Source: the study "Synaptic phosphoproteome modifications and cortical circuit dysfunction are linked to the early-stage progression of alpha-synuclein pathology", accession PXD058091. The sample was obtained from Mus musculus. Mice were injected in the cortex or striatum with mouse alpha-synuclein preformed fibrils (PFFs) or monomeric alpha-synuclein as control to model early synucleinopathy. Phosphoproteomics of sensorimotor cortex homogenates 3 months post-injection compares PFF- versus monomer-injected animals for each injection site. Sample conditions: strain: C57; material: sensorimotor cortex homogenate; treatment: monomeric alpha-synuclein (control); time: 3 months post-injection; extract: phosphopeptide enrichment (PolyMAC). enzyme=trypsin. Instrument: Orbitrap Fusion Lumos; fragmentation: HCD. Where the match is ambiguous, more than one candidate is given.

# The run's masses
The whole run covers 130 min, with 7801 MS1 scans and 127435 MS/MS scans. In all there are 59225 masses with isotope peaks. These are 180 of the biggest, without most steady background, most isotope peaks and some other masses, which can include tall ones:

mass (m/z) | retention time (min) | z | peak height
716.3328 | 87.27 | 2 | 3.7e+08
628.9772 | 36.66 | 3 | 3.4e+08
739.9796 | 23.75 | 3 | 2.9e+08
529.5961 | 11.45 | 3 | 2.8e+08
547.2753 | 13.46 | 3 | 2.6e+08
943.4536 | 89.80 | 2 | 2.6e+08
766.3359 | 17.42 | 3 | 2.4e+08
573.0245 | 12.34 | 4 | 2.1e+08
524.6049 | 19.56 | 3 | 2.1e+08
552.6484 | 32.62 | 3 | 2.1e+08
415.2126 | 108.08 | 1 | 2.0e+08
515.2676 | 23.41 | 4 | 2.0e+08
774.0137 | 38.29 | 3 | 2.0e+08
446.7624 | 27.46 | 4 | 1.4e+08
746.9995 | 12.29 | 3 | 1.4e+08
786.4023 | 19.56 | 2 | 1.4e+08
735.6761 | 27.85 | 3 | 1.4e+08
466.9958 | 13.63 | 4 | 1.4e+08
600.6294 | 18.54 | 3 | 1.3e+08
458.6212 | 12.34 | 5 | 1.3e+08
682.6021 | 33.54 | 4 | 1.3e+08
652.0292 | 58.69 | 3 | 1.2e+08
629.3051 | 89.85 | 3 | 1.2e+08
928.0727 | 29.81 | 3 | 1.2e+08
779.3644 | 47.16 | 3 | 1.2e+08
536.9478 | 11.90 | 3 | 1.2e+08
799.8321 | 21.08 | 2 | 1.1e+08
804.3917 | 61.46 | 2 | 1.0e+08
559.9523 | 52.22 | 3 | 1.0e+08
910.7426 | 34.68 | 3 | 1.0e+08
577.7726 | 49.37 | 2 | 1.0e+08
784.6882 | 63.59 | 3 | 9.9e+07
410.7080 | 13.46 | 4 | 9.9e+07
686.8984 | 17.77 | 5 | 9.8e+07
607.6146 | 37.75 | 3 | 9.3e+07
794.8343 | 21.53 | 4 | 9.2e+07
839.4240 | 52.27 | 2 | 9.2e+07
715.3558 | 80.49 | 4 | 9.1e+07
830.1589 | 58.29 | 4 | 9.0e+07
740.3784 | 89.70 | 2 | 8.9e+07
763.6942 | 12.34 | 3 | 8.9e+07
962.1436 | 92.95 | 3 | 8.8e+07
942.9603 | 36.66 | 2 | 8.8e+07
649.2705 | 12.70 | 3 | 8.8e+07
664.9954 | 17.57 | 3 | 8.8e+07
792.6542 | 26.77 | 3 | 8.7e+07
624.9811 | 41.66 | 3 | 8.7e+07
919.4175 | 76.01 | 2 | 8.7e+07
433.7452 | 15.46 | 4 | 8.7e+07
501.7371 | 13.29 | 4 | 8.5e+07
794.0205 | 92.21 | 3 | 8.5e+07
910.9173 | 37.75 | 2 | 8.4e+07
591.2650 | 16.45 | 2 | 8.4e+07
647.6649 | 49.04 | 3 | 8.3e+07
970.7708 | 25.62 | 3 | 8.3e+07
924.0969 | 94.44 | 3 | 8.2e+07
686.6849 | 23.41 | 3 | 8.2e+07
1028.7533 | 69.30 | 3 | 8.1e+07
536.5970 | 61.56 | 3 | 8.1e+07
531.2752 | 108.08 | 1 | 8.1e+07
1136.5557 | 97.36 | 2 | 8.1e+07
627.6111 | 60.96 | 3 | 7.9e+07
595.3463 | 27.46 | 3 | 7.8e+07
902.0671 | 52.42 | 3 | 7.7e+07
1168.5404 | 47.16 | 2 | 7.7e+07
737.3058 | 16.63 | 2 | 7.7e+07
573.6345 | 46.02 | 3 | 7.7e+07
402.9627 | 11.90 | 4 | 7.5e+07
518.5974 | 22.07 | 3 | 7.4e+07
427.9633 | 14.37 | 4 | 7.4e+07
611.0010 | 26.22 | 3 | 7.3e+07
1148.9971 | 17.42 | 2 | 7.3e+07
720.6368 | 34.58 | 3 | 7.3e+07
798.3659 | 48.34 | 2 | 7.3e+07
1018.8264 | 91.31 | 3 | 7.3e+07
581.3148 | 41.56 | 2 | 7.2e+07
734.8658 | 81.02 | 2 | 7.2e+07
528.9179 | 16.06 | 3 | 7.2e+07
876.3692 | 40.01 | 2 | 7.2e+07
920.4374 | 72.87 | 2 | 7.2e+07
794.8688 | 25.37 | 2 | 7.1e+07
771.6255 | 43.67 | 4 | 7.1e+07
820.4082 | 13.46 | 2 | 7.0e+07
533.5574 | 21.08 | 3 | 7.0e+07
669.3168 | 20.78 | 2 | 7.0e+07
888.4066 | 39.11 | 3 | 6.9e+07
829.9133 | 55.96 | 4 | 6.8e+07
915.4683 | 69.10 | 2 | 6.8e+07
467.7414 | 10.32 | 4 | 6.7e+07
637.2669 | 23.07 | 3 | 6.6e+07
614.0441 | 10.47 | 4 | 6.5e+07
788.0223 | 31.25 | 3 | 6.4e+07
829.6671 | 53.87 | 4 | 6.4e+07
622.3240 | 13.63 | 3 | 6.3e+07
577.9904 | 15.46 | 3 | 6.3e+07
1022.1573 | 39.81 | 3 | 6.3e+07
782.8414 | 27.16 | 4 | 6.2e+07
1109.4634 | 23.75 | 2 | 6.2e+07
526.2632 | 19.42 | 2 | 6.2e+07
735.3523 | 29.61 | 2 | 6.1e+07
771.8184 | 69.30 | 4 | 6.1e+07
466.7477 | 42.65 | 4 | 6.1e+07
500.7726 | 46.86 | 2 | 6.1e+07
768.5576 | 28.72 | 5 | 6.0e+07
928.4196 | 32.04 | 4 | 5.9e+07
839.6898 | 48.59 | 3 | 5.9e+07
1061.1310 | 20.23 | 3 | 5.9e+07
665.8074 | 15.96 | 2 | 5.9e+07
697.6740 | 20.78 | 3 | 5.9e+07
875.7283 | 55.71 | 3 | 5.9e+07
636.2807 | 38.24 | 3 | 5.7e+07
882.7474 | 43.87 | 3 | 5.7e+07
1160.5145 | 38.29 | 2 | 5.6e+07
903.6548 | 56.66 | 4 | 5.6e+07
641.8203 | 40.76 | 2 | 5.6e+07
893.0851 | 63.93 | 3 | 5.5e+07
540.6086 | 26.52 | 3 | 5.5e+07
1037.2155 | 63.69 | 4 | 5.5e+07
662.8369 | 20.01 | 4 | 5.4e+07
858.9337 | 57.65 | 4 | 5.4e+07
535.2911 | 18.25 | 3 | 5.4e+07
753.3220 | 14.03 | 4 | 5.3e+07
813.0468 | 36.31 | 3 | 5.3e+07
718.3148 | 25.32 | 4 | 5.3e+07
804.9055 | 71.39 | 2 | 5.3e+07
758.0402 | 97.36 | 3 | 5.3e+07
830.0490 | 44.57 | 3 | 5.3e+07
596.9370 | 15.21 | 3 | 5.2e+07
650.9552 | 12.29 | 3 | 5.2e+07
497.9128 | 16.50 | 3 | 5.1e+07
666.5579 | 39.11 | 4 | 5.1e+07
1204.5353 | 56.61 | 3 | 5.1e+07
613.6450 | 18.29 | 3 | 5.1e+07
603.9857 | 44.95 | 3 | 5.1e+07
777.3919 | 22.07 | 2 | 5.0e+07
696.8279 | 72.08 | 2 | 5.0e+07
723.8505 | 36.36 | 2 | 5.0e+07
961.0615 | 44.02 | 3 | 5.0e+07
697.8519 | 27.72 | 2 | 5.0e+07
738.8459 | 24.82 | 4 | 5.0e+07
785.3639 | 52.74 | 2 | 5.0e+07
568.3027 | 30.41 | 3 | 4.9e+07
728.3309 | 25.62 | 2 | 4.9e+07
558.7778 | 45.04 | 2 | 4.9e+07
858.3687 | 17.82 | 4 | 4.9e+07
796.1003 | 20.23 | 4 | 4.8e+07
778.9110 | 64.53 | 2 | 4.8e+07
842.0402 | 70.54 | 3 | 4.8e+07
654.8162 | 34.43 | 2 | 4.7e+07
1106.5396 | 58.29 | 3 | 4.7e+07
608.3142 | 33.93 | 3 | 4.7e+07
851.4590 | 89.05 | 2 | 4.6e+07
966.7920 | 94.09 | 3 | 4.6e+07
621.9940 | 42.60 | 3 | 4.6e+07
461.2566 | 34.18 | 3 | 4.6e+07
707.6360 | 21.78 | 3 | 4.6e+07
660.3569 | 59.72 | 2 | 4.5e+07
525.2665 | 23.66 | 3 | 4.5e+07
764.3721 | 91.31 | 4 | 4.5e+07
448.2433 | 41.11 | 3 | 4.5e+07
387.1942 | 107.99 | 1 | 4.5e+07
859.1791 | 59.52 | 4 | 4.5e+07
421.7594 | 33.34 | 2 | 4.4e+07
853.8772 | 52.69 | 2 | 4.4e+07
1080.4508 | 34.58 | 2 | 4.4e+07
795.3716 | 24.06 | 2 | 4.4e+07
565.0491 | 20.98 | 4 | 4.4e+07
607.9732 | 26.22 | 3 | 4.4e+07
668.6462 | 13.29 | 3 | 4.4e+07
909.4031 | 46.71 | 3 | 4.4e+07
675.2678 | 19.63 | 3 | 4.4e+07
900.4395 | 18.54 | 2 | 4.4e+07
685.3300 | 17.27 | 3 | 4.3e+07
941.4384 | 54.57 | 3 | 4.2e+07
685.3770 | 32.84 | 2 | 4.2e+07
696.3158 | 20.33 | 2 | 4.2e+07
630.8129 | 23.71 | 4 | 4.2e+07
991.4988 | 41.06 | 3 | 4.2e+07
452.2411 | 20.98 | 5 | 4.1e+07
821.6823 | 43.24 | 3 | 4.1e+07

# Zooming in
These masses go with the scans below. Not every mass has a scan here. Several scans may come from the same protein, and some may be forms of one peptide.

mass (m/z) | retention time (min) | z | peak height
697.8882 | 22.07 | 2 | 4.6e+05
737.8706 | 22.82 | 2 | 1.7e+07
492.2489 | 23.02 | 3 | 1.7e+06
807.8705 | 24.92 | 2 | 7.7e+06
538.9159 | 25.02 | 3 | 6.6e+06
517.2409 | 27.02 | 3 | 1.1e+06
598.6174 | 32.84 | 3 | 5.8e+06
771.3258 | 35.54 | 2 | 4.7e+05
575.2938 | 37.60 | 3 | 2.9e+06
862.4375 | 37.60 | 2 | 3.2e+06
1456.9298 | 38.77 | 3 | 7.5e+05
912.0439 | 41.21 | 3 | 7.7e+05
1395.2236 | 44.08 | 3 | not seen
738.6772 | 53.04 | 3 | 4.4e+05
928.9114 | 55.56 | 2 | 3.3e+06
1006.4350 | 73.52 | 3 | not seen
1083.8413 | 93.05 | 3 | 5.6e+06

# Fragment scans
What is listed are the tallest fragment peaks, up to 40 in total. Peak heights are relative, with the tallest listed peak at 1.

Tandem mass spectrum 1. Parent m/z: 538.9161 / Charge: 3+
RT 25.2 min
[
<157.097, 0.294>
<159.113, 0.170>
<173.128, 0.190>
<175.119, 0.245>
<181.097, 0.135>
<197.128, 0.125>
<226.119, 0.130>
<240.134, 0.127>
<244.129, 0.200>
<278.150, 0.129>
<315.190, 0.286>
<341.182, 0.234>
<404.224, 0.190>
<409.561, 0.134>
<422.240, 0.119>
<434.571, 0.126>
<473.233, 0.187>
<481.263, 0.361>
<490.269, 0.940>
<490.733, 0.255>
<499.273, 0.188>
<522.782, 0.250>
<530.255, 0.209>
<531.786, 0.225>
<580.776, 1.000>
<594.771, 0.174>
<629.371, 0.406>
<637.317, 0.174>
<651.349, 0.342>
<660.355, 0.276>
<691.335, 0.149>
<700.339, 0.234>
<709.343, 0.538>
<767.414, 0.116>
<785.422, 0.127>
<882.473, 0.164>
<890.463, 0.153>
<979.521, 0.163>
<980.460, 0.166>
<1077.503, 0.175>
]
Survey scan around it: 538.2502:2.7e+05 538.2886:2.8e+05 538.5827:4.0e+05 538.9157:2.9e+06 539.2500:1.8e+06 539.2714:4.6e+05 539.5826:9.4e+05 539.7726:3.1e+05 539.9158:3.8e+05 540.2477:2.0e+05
What it could be:
* VGSLT[Phospho]PPSS[Phospho]PKTQR 0.85
* VGSLT[Phospho]PPS[Phospho]SPKTQR 0.15
These differ only in where the modification sits.
Source protein: AP2-associated protein kinase 1 (Aak1, Q3UHJ0)
Annotated peaks, taking the likeliest candidate: 580.776 y10-H3PO4++ | 490.269 y9-H3PO4++ | 709.343 y13-H3PO4++ | 629.371 y5 | 157.097 b2 | 315.190 y5++ | 490.733 y8++ | 175.119 y1 | 530.255 y9-H2O++ | 244.129 b3 | 404.224 y3 | 1077.503 y9 | 637.317 y11-H3PO4++ | 980.460 y8 | 882.473 y8-H3PO4 | 979.521 y9-H3PO4 | 226.119 b3-H2O | 785.422 y7-H3PO4

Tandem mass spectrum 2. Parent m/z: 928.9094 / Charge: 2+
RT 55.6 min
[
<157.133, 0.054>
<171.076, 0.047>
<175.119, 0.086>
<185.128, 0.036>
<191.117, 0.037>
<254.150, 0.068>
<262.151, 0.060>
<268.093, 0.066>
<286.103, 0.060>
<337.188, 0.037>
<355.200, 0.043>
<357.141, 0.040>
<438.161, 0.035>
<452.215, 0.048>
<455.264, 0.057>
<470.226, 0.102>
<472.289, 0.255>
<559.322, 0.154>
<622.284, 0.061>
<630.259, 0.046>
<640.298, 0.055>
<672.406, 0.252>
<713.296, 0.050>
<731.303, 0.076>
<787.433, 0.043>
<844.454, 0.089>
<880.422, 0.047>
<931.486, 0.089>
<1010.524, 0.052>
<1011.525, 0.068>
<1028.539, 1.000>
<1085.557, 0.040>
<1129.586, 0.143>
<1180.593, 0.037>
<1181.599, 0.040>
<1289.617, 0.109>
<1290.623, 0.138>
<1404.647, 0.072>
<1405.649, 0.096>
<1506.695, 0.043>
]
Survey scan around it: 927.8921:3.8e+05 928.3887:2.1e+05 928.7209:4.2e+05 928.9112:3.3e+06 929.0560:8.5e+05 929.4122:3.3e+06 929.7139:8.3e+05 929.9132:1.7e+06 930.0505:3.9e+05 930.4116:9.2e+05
What it could be:
* ALS[Phospho]TDC[Carbamidomethyl]TPSGDLSPLSR 0.80
* ALST[Phospho]DC[Carbamidomethyl]TPSGDLSPLSR 0.15
These differ only in where the modification sits.
Source protein: Arf-GAP with GTPase, ANK repeat and PH domain-containing protein 2 (Agap2, Q3UHD9)
Annotated peaks, taking the likeliest candidate: 1028.539 y10 | 472.289 y4 | 672.406 y6 | 559.322 y5 | 1129.586 y11 | 1290.623 y12 isotope | 1289.617 y12 | 470.226 b5-H3PO4 | 1405.649 y13 isotope | 931.486 y9 | 844.454 y8 | 175.119 y1 | 731.303 b7-H3PO4 | 1404.647 y13 | 254.150 b3-H3PO4 | 262.151 y2 | 455.264 y4-NH3 | 157.133 a2 | 1010.524 y10-H2O | 630.259 b6-H3PO4 | 787.433 y7 | 355.200 b4-H3PO4 | 357.141 PSGD internal | 185.128 b2

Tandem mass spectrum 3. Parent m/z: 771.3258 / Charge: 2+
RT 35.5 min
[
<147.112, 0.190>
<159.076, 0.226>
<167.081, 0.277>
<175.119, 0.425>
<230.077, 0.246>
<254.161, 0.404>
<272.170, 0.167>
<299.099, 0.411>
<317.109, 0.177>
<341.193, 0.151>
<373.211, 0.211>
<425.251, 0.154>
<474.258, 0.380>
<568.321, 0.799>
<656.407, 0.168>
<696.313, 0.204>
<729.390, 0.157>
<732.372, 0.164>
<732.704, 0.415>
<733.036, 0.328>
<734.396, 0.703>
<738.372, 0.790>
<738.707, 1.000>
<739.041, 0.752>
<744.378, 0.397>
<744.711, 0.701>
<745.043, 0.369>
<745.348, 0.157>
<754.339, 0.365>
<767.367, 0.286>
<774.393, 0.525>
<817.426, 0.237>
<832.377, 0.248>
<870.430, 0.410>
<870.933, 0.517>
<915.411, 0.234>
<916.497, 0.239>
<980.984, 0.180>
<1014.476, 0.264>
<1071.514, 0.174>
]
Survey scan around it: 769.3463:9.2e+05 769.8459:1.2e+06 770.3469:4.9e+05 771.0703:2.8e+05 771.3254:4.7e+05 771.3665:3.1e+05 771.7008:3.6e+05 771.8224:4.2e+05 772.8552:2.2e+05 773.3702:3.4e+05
What it could be:
* RPSQPPAS[Phospho]S[Phospho]TPEK 0.70
* RPSQPPASS[Phospho]T[Phospho]PEK 0.15
* RPSQPPAS[Phospho]ST[Phospho]PEK 0.10
These differ only in where the modification sits.
Source protein: Protein unc-13 homolog C (Unc13c, Q8K0T7)
Annotated peaks, taking the likeliest candidate: 734.396 b7 | 254.161 b2 | 474.258 y4 | 373.211 y3 | 147.112 y1 | 341.193 b3

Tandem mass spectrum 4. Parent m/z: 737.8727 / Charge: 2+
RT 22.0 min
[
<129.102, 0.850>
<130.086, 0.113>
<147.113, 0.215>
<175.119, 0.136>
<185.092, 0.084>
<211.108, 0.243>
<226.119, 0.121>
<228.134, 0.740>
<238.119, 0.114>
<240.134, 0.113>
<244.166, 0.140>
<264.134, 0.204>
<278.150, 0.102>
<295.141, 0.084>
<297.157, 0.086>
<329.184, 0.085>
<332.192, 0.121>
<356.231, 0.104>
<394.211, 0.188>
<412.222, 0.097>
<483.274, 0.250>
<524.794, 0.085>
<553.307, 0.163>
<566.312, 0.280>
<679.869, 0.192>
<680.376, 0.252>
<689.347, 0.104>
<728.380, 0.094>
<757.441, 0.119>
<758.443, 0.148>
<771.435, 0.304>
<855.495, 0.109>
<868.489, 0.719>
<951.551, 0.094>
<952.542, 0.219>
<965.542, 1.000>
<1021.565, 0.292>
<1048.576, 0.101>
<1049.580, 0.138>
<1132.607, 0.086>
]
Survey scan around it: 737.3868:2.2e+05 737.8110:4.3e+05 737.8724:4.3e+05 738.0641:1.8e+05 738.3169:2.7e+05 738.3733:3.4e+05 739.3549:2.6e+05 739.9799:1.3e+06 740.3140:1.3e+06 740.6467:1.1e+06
What it could be:
* VQTT[Phospho]PPPTIQGQK 0.99
Source protein: AP2-associated protein kinase 1 (Aak1, Q3UHJ0)
Annotated peaks: 965.542 y9 | 129.102 y1-H2O | 228.134 b2 | 868.489 y8 | 771.435 y7 | 483.274 y9++ | 211.108 b2-NH3 | 147.113 y1 | 332.192 y3 | 130.086 y1-NH3 | 1048.576 y10-H3PO4 | 412.222 b4-H3PO4 | 524.794 y10-H3PO4++ | 329.184 b3

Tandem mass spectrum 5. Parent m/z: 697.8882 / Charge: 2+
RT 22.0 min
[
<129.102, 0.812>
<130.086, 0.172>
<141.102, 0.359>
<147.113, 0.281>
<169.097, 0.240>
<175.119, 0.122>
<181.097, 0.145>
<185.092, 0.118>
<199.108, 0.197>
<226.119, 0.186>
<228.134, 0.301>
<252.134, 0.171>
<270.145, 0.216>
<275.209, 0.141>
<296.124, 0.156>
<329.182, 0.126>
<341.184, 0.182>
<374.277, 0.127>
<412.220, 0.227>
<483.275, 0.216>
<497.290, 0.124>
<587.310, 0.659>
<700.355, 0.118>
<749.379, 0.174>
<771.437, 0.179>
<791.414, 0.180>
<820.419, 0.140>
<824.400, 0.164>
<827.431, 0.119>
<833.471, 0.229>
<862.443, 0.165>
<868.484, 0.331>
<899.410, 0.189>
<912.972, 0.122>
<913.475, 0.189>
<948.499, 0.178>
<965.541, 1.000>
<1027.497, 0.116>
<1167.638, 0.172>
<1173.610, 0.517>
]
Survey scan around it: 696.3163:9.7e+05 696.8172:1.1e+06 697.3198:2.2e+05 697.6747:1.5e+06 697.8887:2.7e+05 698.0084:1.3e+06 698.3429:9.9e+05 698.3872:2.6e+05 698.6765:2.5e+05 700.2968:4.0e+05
Compared with scan 4, this peptide measures about 79.97 Da lighter. Shared peaks include scan 4's b2, b3, y1, y7, y8, y9 and y9++.
What it could be:
* VQTTPPPTIQGQK 0.99
Source protein: AP2-associated protein kinase 1 (Aak1, Q3UHJ0)
Annotated peaks: 965.541 y9 | 129.102 y1-H2O | 868.484 y8 | 228.134 b2 | 147.113 y1 | 412.220 b4-H2O | 483.275 y9++ | 771.437 y7 | 130.086 y1-NH3 | 1167.638 y11 | 329.182 b3

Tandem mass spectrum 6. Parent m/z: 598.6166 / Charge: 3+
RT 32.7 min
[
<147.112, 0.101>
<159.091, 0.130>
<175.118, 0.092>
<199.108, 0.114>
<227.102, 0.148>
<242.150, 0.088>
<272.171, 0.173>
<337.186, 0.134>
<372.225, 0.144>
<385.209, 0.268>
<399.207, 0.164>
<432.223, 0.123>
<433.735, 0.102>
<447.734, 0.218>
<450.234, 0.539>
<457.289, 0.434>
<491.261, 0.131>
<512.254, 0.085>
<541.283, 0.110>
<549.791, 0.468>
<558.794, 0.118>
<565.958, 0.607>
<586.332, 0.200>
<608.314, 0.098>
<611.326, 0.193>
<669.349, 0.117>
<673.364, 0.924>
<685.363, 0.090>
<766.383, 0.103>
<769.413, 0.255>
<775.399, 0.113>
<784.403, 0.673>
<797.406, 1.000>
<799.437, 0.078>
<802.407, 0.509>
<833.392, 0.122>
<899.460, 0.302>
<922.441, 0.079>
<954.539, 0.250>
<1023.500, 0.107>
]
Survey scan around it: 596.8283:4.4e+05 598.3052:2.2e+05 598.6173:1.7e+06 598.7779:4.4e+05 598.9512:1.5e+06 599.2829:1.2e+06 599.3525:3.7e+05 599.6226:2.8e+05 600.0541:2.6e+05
What it could be:
* GAGSRLS[Phospho]WPESEGKPR 0.80
* GAGS[Phospho]RLSWPESEGKPR 0.20
These differ only in where the modification sits.
Source protein: Arf-GAP with GTPase, ANK repeat and PH domain-containing protein 2 (Agap2, Q3UHD9)
Annotated peaks, taking the likeliest candidate: 797.406 b8-H3PO4 | 673.364 y6 | 784.403 y7-H2O | 565.958 precursor-H3PO4+++ | 450.234 y8++ | 802.407 y7 | 457.289 y4 | 899.460 y8 | 447.734 b9-H3PO4++ | 586.332 y5 | 611.326 b7-H3PO4 | 272.171 y2 | 399.207 b8-H3PO4++ | 227.102 PE internal | 337.186 y6++ | 159.091 Imm-W | 833.392 y14++ | 199.108 PE-CO internal | 1023.500 b10-H3PO4 | 175.118 y1 | 512.254 b10-H3PO4++

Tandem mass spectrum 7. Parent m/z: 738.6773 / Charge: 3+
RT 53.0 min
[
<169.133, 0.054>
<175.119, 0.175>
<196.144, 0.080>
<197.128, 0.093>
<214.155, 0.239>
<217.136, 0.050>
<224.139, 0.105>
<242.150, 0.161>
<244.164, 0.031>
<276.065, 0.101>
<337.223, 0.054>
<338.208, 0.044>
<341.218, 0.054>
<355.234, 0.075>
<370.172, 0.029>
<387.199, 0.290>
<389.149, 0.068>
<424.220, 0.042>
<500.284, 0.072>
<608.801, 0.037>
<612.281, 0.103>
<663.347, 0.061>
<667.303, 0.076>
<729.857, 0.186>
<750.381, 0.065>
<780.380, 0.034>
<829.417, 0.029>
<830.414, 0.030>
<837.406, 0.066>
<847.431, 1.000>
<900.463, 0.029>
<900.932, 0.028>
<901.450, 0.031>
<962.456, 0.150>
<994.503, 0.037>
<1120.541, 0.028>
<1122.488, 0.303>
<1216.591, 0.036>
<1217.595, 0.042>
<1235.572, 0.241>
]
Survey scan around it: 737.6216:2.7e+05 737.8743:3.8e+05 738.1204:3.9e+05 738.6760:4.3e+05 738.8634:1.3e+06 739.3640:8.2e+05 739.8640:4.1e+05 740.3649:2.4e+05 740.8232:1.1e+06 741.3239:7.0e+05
What it could be:
* S[Phospho]TGGPPGPGPLPGPQGLSSSSGSR 0.50
* ST[Phospho]GGPPGPGPLPGPQGLSSSSGSR 0.10
* none of these 0.40
These differ only in where the modification sits.
Source protein: Arf-GAP with GTPase, ANK repeat and PH domain-containing protein 2 (Agap2, Q3UHD9), if the peptide is right
Annotated peaks, taking the likeliest candidate: 175.119 y1 | 667.303 y7 | 837.406 y9 | 1217.595 y13 isotope | 608.801 y13++ | 1216.591 y13 | 780.380 y8 | 900.463 b11-H3PO4
Likely interfering peptide: QLIC[Carbamidomethyl]DPSYIPDR, charge 2, m/z 738.86; its peaks: 242.150 b2 | 355.234 b3 | 387.199 y3 | 500.284 y4 | 663.347 y5 | 750.381 y6 | 847.431 y7 | 962.456 y8 | 1122.488 y9 | 1235.572 y10

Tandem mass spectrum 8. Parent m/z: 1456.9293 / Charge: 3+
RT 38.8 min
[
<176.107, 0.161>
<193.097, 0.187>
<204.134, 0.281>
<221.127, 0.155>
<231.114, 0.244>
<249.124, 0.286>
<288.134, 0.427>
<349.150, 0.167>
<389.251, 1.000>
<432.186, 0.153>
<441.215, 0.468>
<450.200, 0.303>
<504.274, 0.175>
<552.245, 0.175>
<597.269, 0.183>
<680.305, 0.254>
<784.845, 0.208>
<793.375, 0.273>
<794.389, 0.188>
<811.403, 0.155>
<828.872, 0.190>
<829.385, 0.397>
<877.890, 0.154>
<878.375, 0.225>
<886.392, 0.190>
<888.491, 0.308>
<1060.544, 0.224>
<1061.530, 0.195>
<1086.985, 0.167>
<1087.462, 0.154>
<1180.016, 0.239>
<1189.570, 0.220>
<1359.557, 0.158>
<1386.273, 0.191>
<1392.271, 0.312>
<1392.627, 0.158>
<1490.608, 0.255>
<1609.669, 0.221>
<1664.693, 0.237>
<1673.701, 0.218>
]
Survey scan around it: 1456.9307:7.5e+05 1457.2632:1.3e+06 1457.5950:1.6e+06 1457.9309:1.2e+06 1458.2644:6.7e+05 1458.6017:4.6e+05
What it could be:
* FTGYQTIQQQS[Phospho]SSETEGEGGNTADASS[Phospho]EEEGDRVEDGKGK 0.05
* FTGYQTIQQQSSS[Phospho]ETEGEGGNTADASS[Phospho]EEEGDRVEDGKGK 0.05
* FTGYQTIQQQSS[Phospho]SETEGEGGNTADASS[Phospho]EEEGDRVEDGKGK 0.05
* FTGYQTIQQQS[Phospho]SSETEGEGGNTADAS[Phospho]SEEEGDRVEDGKGK 0.05
* none of these 0.80
These differ only in where the modification sits.
Source protein: Hepatoma-derived growth factor-related protein 3 (Hdgfl3, Q9JMG7), if the peptide is right
Annotated peaks, taking the likeliest candidate: 389.251 y4 | 288.134 b3-H2O | 888.491 y8 | 450.200 TGYQ internal | 249.124 b2 | 204.134 y2 | 793.375 b7-H2O | 680.305 b6-H2O | 231.114 b2-H2O | 1060.544 y10 | 1189.570 y11 | 597.269 b5 | 504.274 y5 | 349.150 GYQ internal | 221.127 a2 | 811.403 b7 | 1087.462 y20++

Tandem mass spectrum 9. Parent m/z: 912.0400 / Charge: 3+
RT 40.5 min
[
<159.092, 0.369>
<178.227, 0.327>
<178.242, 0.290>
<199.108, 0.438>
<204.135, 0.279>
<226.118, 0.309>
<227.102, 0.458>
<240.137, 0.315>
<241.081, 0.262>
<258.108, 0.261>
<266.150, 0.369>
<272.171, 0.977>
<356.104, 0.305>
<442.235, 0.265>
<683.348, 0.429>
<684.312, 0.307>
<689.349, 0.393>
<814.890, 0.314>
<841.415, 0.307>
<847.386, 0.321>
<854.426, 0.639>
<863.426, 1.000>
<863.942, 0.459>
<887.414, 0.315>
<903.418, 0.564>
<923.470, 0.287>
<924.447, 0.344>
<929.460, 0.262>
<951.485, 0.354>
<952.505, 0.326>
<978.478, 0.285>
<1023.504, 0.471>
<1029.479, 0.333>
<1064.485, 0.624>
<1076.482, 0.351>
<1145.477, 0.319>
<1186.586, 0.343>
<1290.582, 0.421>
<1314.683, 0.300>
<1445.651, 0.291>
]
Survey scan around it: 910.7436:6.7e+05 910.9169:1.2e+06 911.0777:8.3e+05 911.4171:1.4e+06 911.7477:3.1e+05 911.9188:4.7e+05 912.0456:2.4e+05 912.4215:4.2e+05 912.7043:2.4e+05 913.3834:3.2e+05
What it could be: no confident match

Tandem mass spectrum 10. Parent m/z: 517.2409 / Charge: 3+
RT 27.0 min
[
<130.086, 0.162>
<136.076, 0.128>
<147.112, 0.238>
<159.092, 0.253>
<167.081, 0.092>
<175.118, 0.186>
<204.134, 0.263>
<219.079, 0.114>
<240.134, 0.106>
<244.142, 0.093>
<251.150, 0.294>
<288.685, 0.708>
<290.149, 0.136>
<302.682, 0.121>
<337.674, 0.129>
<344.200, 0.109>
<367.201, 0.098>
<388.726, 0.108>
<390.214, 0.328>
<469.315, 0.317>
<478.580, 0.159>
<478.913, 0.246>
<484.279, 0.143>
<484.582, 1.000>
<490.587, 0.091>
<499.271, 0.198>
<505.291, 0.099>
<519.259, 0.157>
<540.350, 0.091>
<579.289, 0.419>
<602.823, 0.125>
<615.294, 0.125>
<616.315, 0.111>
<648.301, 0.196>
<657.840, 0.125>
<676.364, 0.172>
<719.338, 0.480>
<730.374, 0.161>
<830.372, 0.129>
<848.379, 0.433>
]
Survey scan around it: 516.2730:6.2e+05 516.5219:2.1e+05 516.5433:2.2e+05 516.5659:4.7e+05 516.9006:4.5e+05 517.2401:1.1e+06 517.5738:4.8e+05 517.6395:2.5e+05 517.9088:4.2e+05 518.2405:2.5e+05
What it could be:
* HLS[Phospho]KGVEAEEWGK 0.99
Source protein: a variant or close relative of Dynamin-1-like protein (Dnm1l, Q8K1M6)
Annotated peaks: 484.582 precursor-H3PO4+++ | 719.338 y6 | 848.379 y7 | 390.214 y3 | 251.150 b2 | 204.134 y2 | 159.092 Imm-W | 147.112 y1 | 648.301 y5 | 130.086 y1-NH3 | 519.259 y4 | 830.372 y7-H2O | 657.840 y12-H3PO4++ | 302.682 b6-H3PO4++ | 505.291 b5-H3PO4 | 367.201 b7-H3PO4++

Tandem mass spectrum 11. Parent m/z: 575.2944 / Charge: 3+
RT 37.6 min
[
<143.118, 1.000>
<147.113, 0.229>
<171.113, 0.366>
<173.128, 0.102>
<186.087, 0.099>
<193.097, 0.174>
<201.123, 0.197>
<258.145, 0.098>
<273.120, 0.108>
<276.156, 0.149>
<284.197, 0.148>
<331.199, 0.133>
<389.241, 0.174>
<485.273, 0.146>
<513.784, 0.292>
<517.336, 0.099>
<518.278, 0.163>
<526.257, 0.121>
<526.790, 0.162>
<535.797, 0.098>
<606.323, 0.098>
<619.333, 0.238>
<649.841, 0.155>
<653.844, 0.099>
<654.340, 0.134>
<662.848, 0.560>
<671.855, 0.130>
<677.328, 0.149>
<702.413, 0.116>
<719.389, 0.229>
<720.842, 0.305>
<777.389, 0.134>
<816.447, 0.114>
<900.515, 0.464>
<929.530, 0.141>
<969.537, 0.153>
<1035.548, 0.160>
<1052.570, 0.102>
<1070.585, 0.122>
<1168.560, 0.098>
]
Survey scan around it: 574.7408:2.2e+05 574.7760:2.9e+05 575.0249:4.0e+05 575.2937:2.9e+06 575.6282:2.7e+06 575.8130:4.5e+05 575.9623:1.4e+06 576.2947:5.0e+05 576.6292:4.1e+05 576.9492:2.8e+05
What it could be:
* GLLSGQTS[Phospho]PTNAKLEK 0.99
Source protein: BLOC-1-related complex subunit 5 (Borcs5, Q9D920)
Annotated peaks: 143.118 a2 | 900.515 y8 | 171.113 b2 | 720.842 y13++ | 619.333 b13-H3PO4++ | 147.113 y1 | 201.123 LS internal | 389.241 y3 | 969.537 y9-H3PO4 | 276.156 y2 | 677.328 y12++ | 284.197 b3 | 485.273 y9-H3PO4++ | 777.389 y14++ | 671.855 y13-H3PO4++ | 1070.585 y10-H3PO4 | 702.413 y6 | 273.120 SGQ internal | 173.128 LS-CO internal | 517.336 y4 | 186.087 GQ internal | 535.797 y10-H3PO4++ | 1168.560 y10 | 258.145 y2-H2O

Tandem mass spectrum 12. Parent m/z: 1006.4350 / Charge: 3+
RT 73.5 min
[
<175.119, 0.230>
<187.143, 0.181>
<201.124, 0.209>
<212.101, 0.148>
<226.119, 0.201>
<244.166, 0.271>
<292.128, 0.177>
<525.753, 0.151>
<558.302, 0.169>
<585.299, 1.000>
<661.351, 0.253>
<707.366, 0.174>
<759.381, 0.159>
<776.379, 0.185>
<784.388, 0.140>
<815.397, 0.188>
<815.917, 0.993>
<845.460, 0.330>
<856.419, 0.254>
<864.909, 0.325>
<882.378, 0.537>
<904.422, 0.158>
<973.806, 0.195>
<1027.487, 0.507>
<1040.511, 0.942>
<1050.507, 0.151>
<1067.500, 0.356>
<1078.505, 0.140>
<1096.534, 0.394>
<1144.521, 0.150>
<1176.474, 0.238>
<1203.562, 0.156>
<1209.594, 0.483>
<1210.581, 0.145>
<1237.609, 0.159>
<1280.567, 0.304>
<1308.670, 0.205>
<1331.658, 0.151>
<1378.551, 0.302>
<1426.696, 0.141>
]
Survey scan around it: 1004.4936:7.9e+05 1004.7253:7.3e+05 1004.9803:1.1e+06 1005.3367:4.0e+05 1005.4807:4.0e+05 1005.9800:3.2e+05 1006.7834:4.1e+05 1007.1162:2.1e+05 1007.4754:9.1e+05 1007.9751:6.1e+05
What it could be:
* TISIDENMEPS[Phospho]PTGDFYPSPNSPAAGSR 0.55
* TIS[Phospho]IDENMEPSPTGDFYPSPNSPAAGSR 0.10
* T[Phospho]ISIDENMEPSPTGDFYPSPNSPAAGSR 0.10
* TISIDENMEPSPT[Phospho]GDFYPSPNSPAAGSR 0.05
* none of these 0.20
These differ only in where the modification sits.
Source protein: Nuclear factor 1 B-type (Nfib, P97863)
Annotated peaks, taking the likeliest candidate: 1040.511 y11 | 856.419 y9 | 175.119 y1 | 187.143 a2 | 558.302 y6 | 759.381 y8 | 904.422 b8 | 1203.562 y12

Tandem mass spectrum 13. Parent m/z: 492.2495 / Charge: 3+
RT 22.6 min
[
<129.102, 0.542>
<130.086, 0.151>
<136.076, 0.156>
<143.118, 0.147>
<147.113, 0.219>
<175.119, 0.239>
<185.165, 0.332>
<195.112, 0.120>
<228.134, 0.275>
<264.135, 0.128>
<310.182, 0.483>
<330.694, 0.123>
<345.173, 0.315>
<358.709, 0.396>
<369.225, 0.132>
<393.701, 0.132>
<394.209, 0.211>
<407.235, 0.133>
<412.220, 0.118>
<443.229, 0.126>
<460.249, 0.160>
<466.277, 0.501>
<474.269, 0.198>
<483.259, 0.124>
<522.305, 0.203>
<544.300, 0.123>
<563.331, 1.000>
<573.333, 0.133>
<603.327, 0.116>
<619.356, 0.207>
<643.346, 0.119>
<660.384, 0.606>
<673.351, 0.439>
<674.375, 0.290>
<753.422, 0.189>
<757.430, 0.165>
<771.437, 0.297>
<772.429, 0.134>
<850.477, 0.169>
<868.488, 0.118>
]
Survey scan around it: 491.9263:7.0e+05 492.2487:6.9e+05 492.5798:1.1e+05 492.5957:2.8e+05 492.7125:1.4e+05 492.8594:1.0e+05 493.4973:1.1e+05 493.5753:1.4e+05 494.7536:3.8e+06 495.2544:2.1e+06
The same neutral mass as scan 4, at another charge. The peaks in common include scan 4's b2, y1, y7 and y8.
What it could be:
* VQTT[Phospho]PPPTIQGQK 0.70
* VQT[Phospho]TPPPTIQGQK 0.25
These differ only in where the modification sits.
Source protein: AP2-associated protein kinase 1 (Aak1, Q3UHJ0)
Annotated peaks, taking the likeliest candidate: 129.102 y1-H2O | 771.437 y7 | 674.375 y6 | 228.134 b2 | 147.113 y1 | 474.269 y9-H2O++ | 753.422 y7-H2O | 850.477 y8-H2O | 460.249 y4 | 130.086 y1-NH3 | 573.333 y5 | 443.229 y4-NH3 | 412.220 b4-H3PO4 | 868.488 y8

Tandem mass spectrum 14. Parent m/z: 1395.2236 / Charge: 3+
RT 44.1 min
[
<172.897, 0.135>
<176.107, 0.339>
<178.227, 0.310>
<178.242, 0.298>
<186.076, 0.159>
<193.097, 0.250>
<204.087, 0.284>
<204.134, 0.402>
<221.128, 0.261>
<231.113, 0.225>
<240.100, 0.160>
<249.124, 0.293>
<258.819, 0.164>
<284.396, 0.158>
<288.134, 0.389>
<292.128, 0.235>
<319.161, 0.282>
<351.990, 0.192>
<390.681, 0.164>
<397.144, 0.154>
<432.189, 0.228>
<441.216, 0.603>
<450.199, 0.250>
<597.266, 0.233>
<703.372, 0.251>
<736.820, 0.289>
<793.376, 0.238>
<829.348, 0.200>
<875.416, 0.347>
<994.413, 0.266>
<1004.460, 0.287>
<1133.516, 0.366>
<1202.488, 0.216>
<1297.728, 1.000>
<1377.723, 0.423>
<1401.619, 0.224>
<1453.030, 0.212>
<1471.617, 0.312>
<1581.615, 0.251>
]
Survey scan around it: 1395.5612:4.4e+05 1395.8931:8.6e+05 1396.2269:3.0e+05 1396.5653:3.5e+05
What it could be: unidentified

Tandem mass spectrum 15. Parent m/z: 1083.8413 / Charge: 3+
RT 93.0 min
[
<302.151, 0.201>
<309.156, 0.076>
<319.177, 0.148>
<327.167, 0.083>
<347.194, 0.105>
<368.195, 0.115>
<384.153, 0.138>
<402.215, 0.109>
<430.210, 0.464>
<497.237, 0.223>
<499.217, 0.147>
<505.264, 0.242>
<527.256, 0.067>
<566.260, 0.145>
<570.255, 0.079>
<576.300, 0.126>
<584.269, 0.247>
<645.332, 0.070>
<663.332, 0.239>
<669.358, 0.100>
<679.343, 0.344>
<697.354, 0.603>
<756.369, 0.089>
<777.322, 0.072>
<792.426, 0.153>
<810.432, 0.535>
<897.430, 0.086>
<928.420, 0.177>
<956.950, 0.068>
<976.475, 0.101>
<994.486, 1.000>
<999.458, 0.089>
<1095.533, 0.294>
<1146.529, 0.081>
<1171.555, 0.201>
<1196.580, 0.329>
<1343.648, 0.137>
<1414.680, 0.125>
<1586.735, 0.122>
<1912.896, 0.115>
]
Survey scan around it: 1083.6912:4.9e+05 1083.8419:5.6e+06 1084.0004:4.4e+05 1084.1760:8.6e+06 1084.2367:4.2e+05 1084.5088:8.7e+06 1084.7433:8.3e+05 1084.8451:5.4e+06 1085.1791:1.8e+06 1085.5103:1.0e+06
What it could be:
* LGGS[Phospho]AESLIPGFQPTQGDAFTTPSFSAGTAEK 0.80
* LGGSAES[Phospho]LIPGFQPTQGDAFTTPSFSAGTAEK 0.15
These differ only in where the modification sits.
Source protein: AP2-associated protein kinase 1 (Aak1, Q3UHJ0)
Annotated peaks, taking the likeliest candidate: 994.486 y10 | 697.354 b8-H3PO4 | 810.432 b9-H3PO4 | 430.210 PGFQ internal | 1196.580 y12 | 1095.533 y11 | 584.269 b7-H3PO4 | 505.264 y5 | 663.332 y7 | 497.237 b6-H3PO4 | 1171.555 y23++ | 302.151 PGF internal | 499.217 PTQGD internal | 1343.648 y13 | 576.300 y6 | 1414.680 y14 | 1586.735 y16 | 368.195 b5-H3PO4 | 1912.896 y19 | 347.194 y3 | 976.475 y10-H2O | 897.430 y9 | 327.167 QPT internal | 570.255 PTQGDA internal | 309.156 QPT-H2O internal | 777.322 b8-H2O | 956.950 y19++

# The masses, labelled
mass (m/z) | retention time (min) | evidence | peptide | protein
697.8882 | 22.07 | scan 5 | VQTTPPPTIQGQK | Aak1
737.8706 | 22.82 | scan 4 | VQTT[Phospho]PPPTIQGQK | Aak1
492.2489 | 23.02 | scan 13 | VQTT[Phospho]PPPTIQGQK (site uncertain) | Aak1
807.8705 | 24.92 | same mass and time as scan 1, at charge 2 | VGSLT[Phospho]PPSS[Phospho]PKTQR (site uncertain) | Aak1
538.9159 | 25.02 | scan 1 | VGSLT[Phospho]PPSS[Phospho]PKTQR (site uncertain) | Aak1
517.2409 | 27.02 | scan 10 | HLS[Phospho]KGVEAEEWGK | a variant or close relative of Dnm1l
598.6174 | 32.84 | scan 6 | GAGSRLS[Phospho]WPESEGKPR (site uncertain) | Agap2
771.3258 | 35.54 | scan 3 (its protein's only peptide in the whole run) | RPSQPPAS[Phospho]S[Phospho]TPEK (site uncertain) | Unc13c (rests on one peptide)
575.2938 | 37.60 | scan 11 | GLLSGQTS[Phospho]PTNAKLEK | Borcs5
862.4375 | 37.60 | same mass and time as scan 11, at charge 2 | GLLSGQTS[Phospho]PTNAKLEK | Borcs5
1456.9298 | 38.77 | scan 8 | FTGYQTIQQQS[Phospho]SSETEGEGGNTADASS[Phospho]EEEGDRVEDGKGK (only a guess) | Hdgfl3, if the peptide is right
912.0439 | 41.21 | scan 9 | unknown | -
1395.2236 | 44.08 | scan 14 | unknown | -
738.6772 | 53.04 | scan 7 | S[Phospho]TGGPPGPGPLPGPQGLSSSSGSR (uncertain) | Agap2, if the peptide is right
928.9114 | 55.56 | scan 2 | ALS[Phospho]TDC[Carbamidomethyl]TPSGDLSPLSR (site uncertain) | Agap2
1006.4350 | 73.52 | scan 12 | TISIDENMEPS[Phospho]PTGDFYPSPNSPAAGSR (site uncertain) | Nfib
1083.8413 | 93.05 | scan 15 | LGGS[Phospho]AESLIPGFQPTQGDAFTTPSFSAGTAEK (site uncertain) | Aak1

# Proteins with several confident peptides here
- Scans 1, 4, 5, 13 and 15: 3 peptides of AP2-associated protein kinase 1 (Aak1, Q3UHJ0). These scans cover residues 601-627 and 726-757 of its 959 residues.
- Scans 2 and 6: 2 peptides of Arf-GAP with GTPase, ANK repeat and PH domain-containing protein 2 (Agap2, Q3UHD9). These scans cover residues 205-220 and 800-816 of its 1186 residues. Scan 7 may belong here too.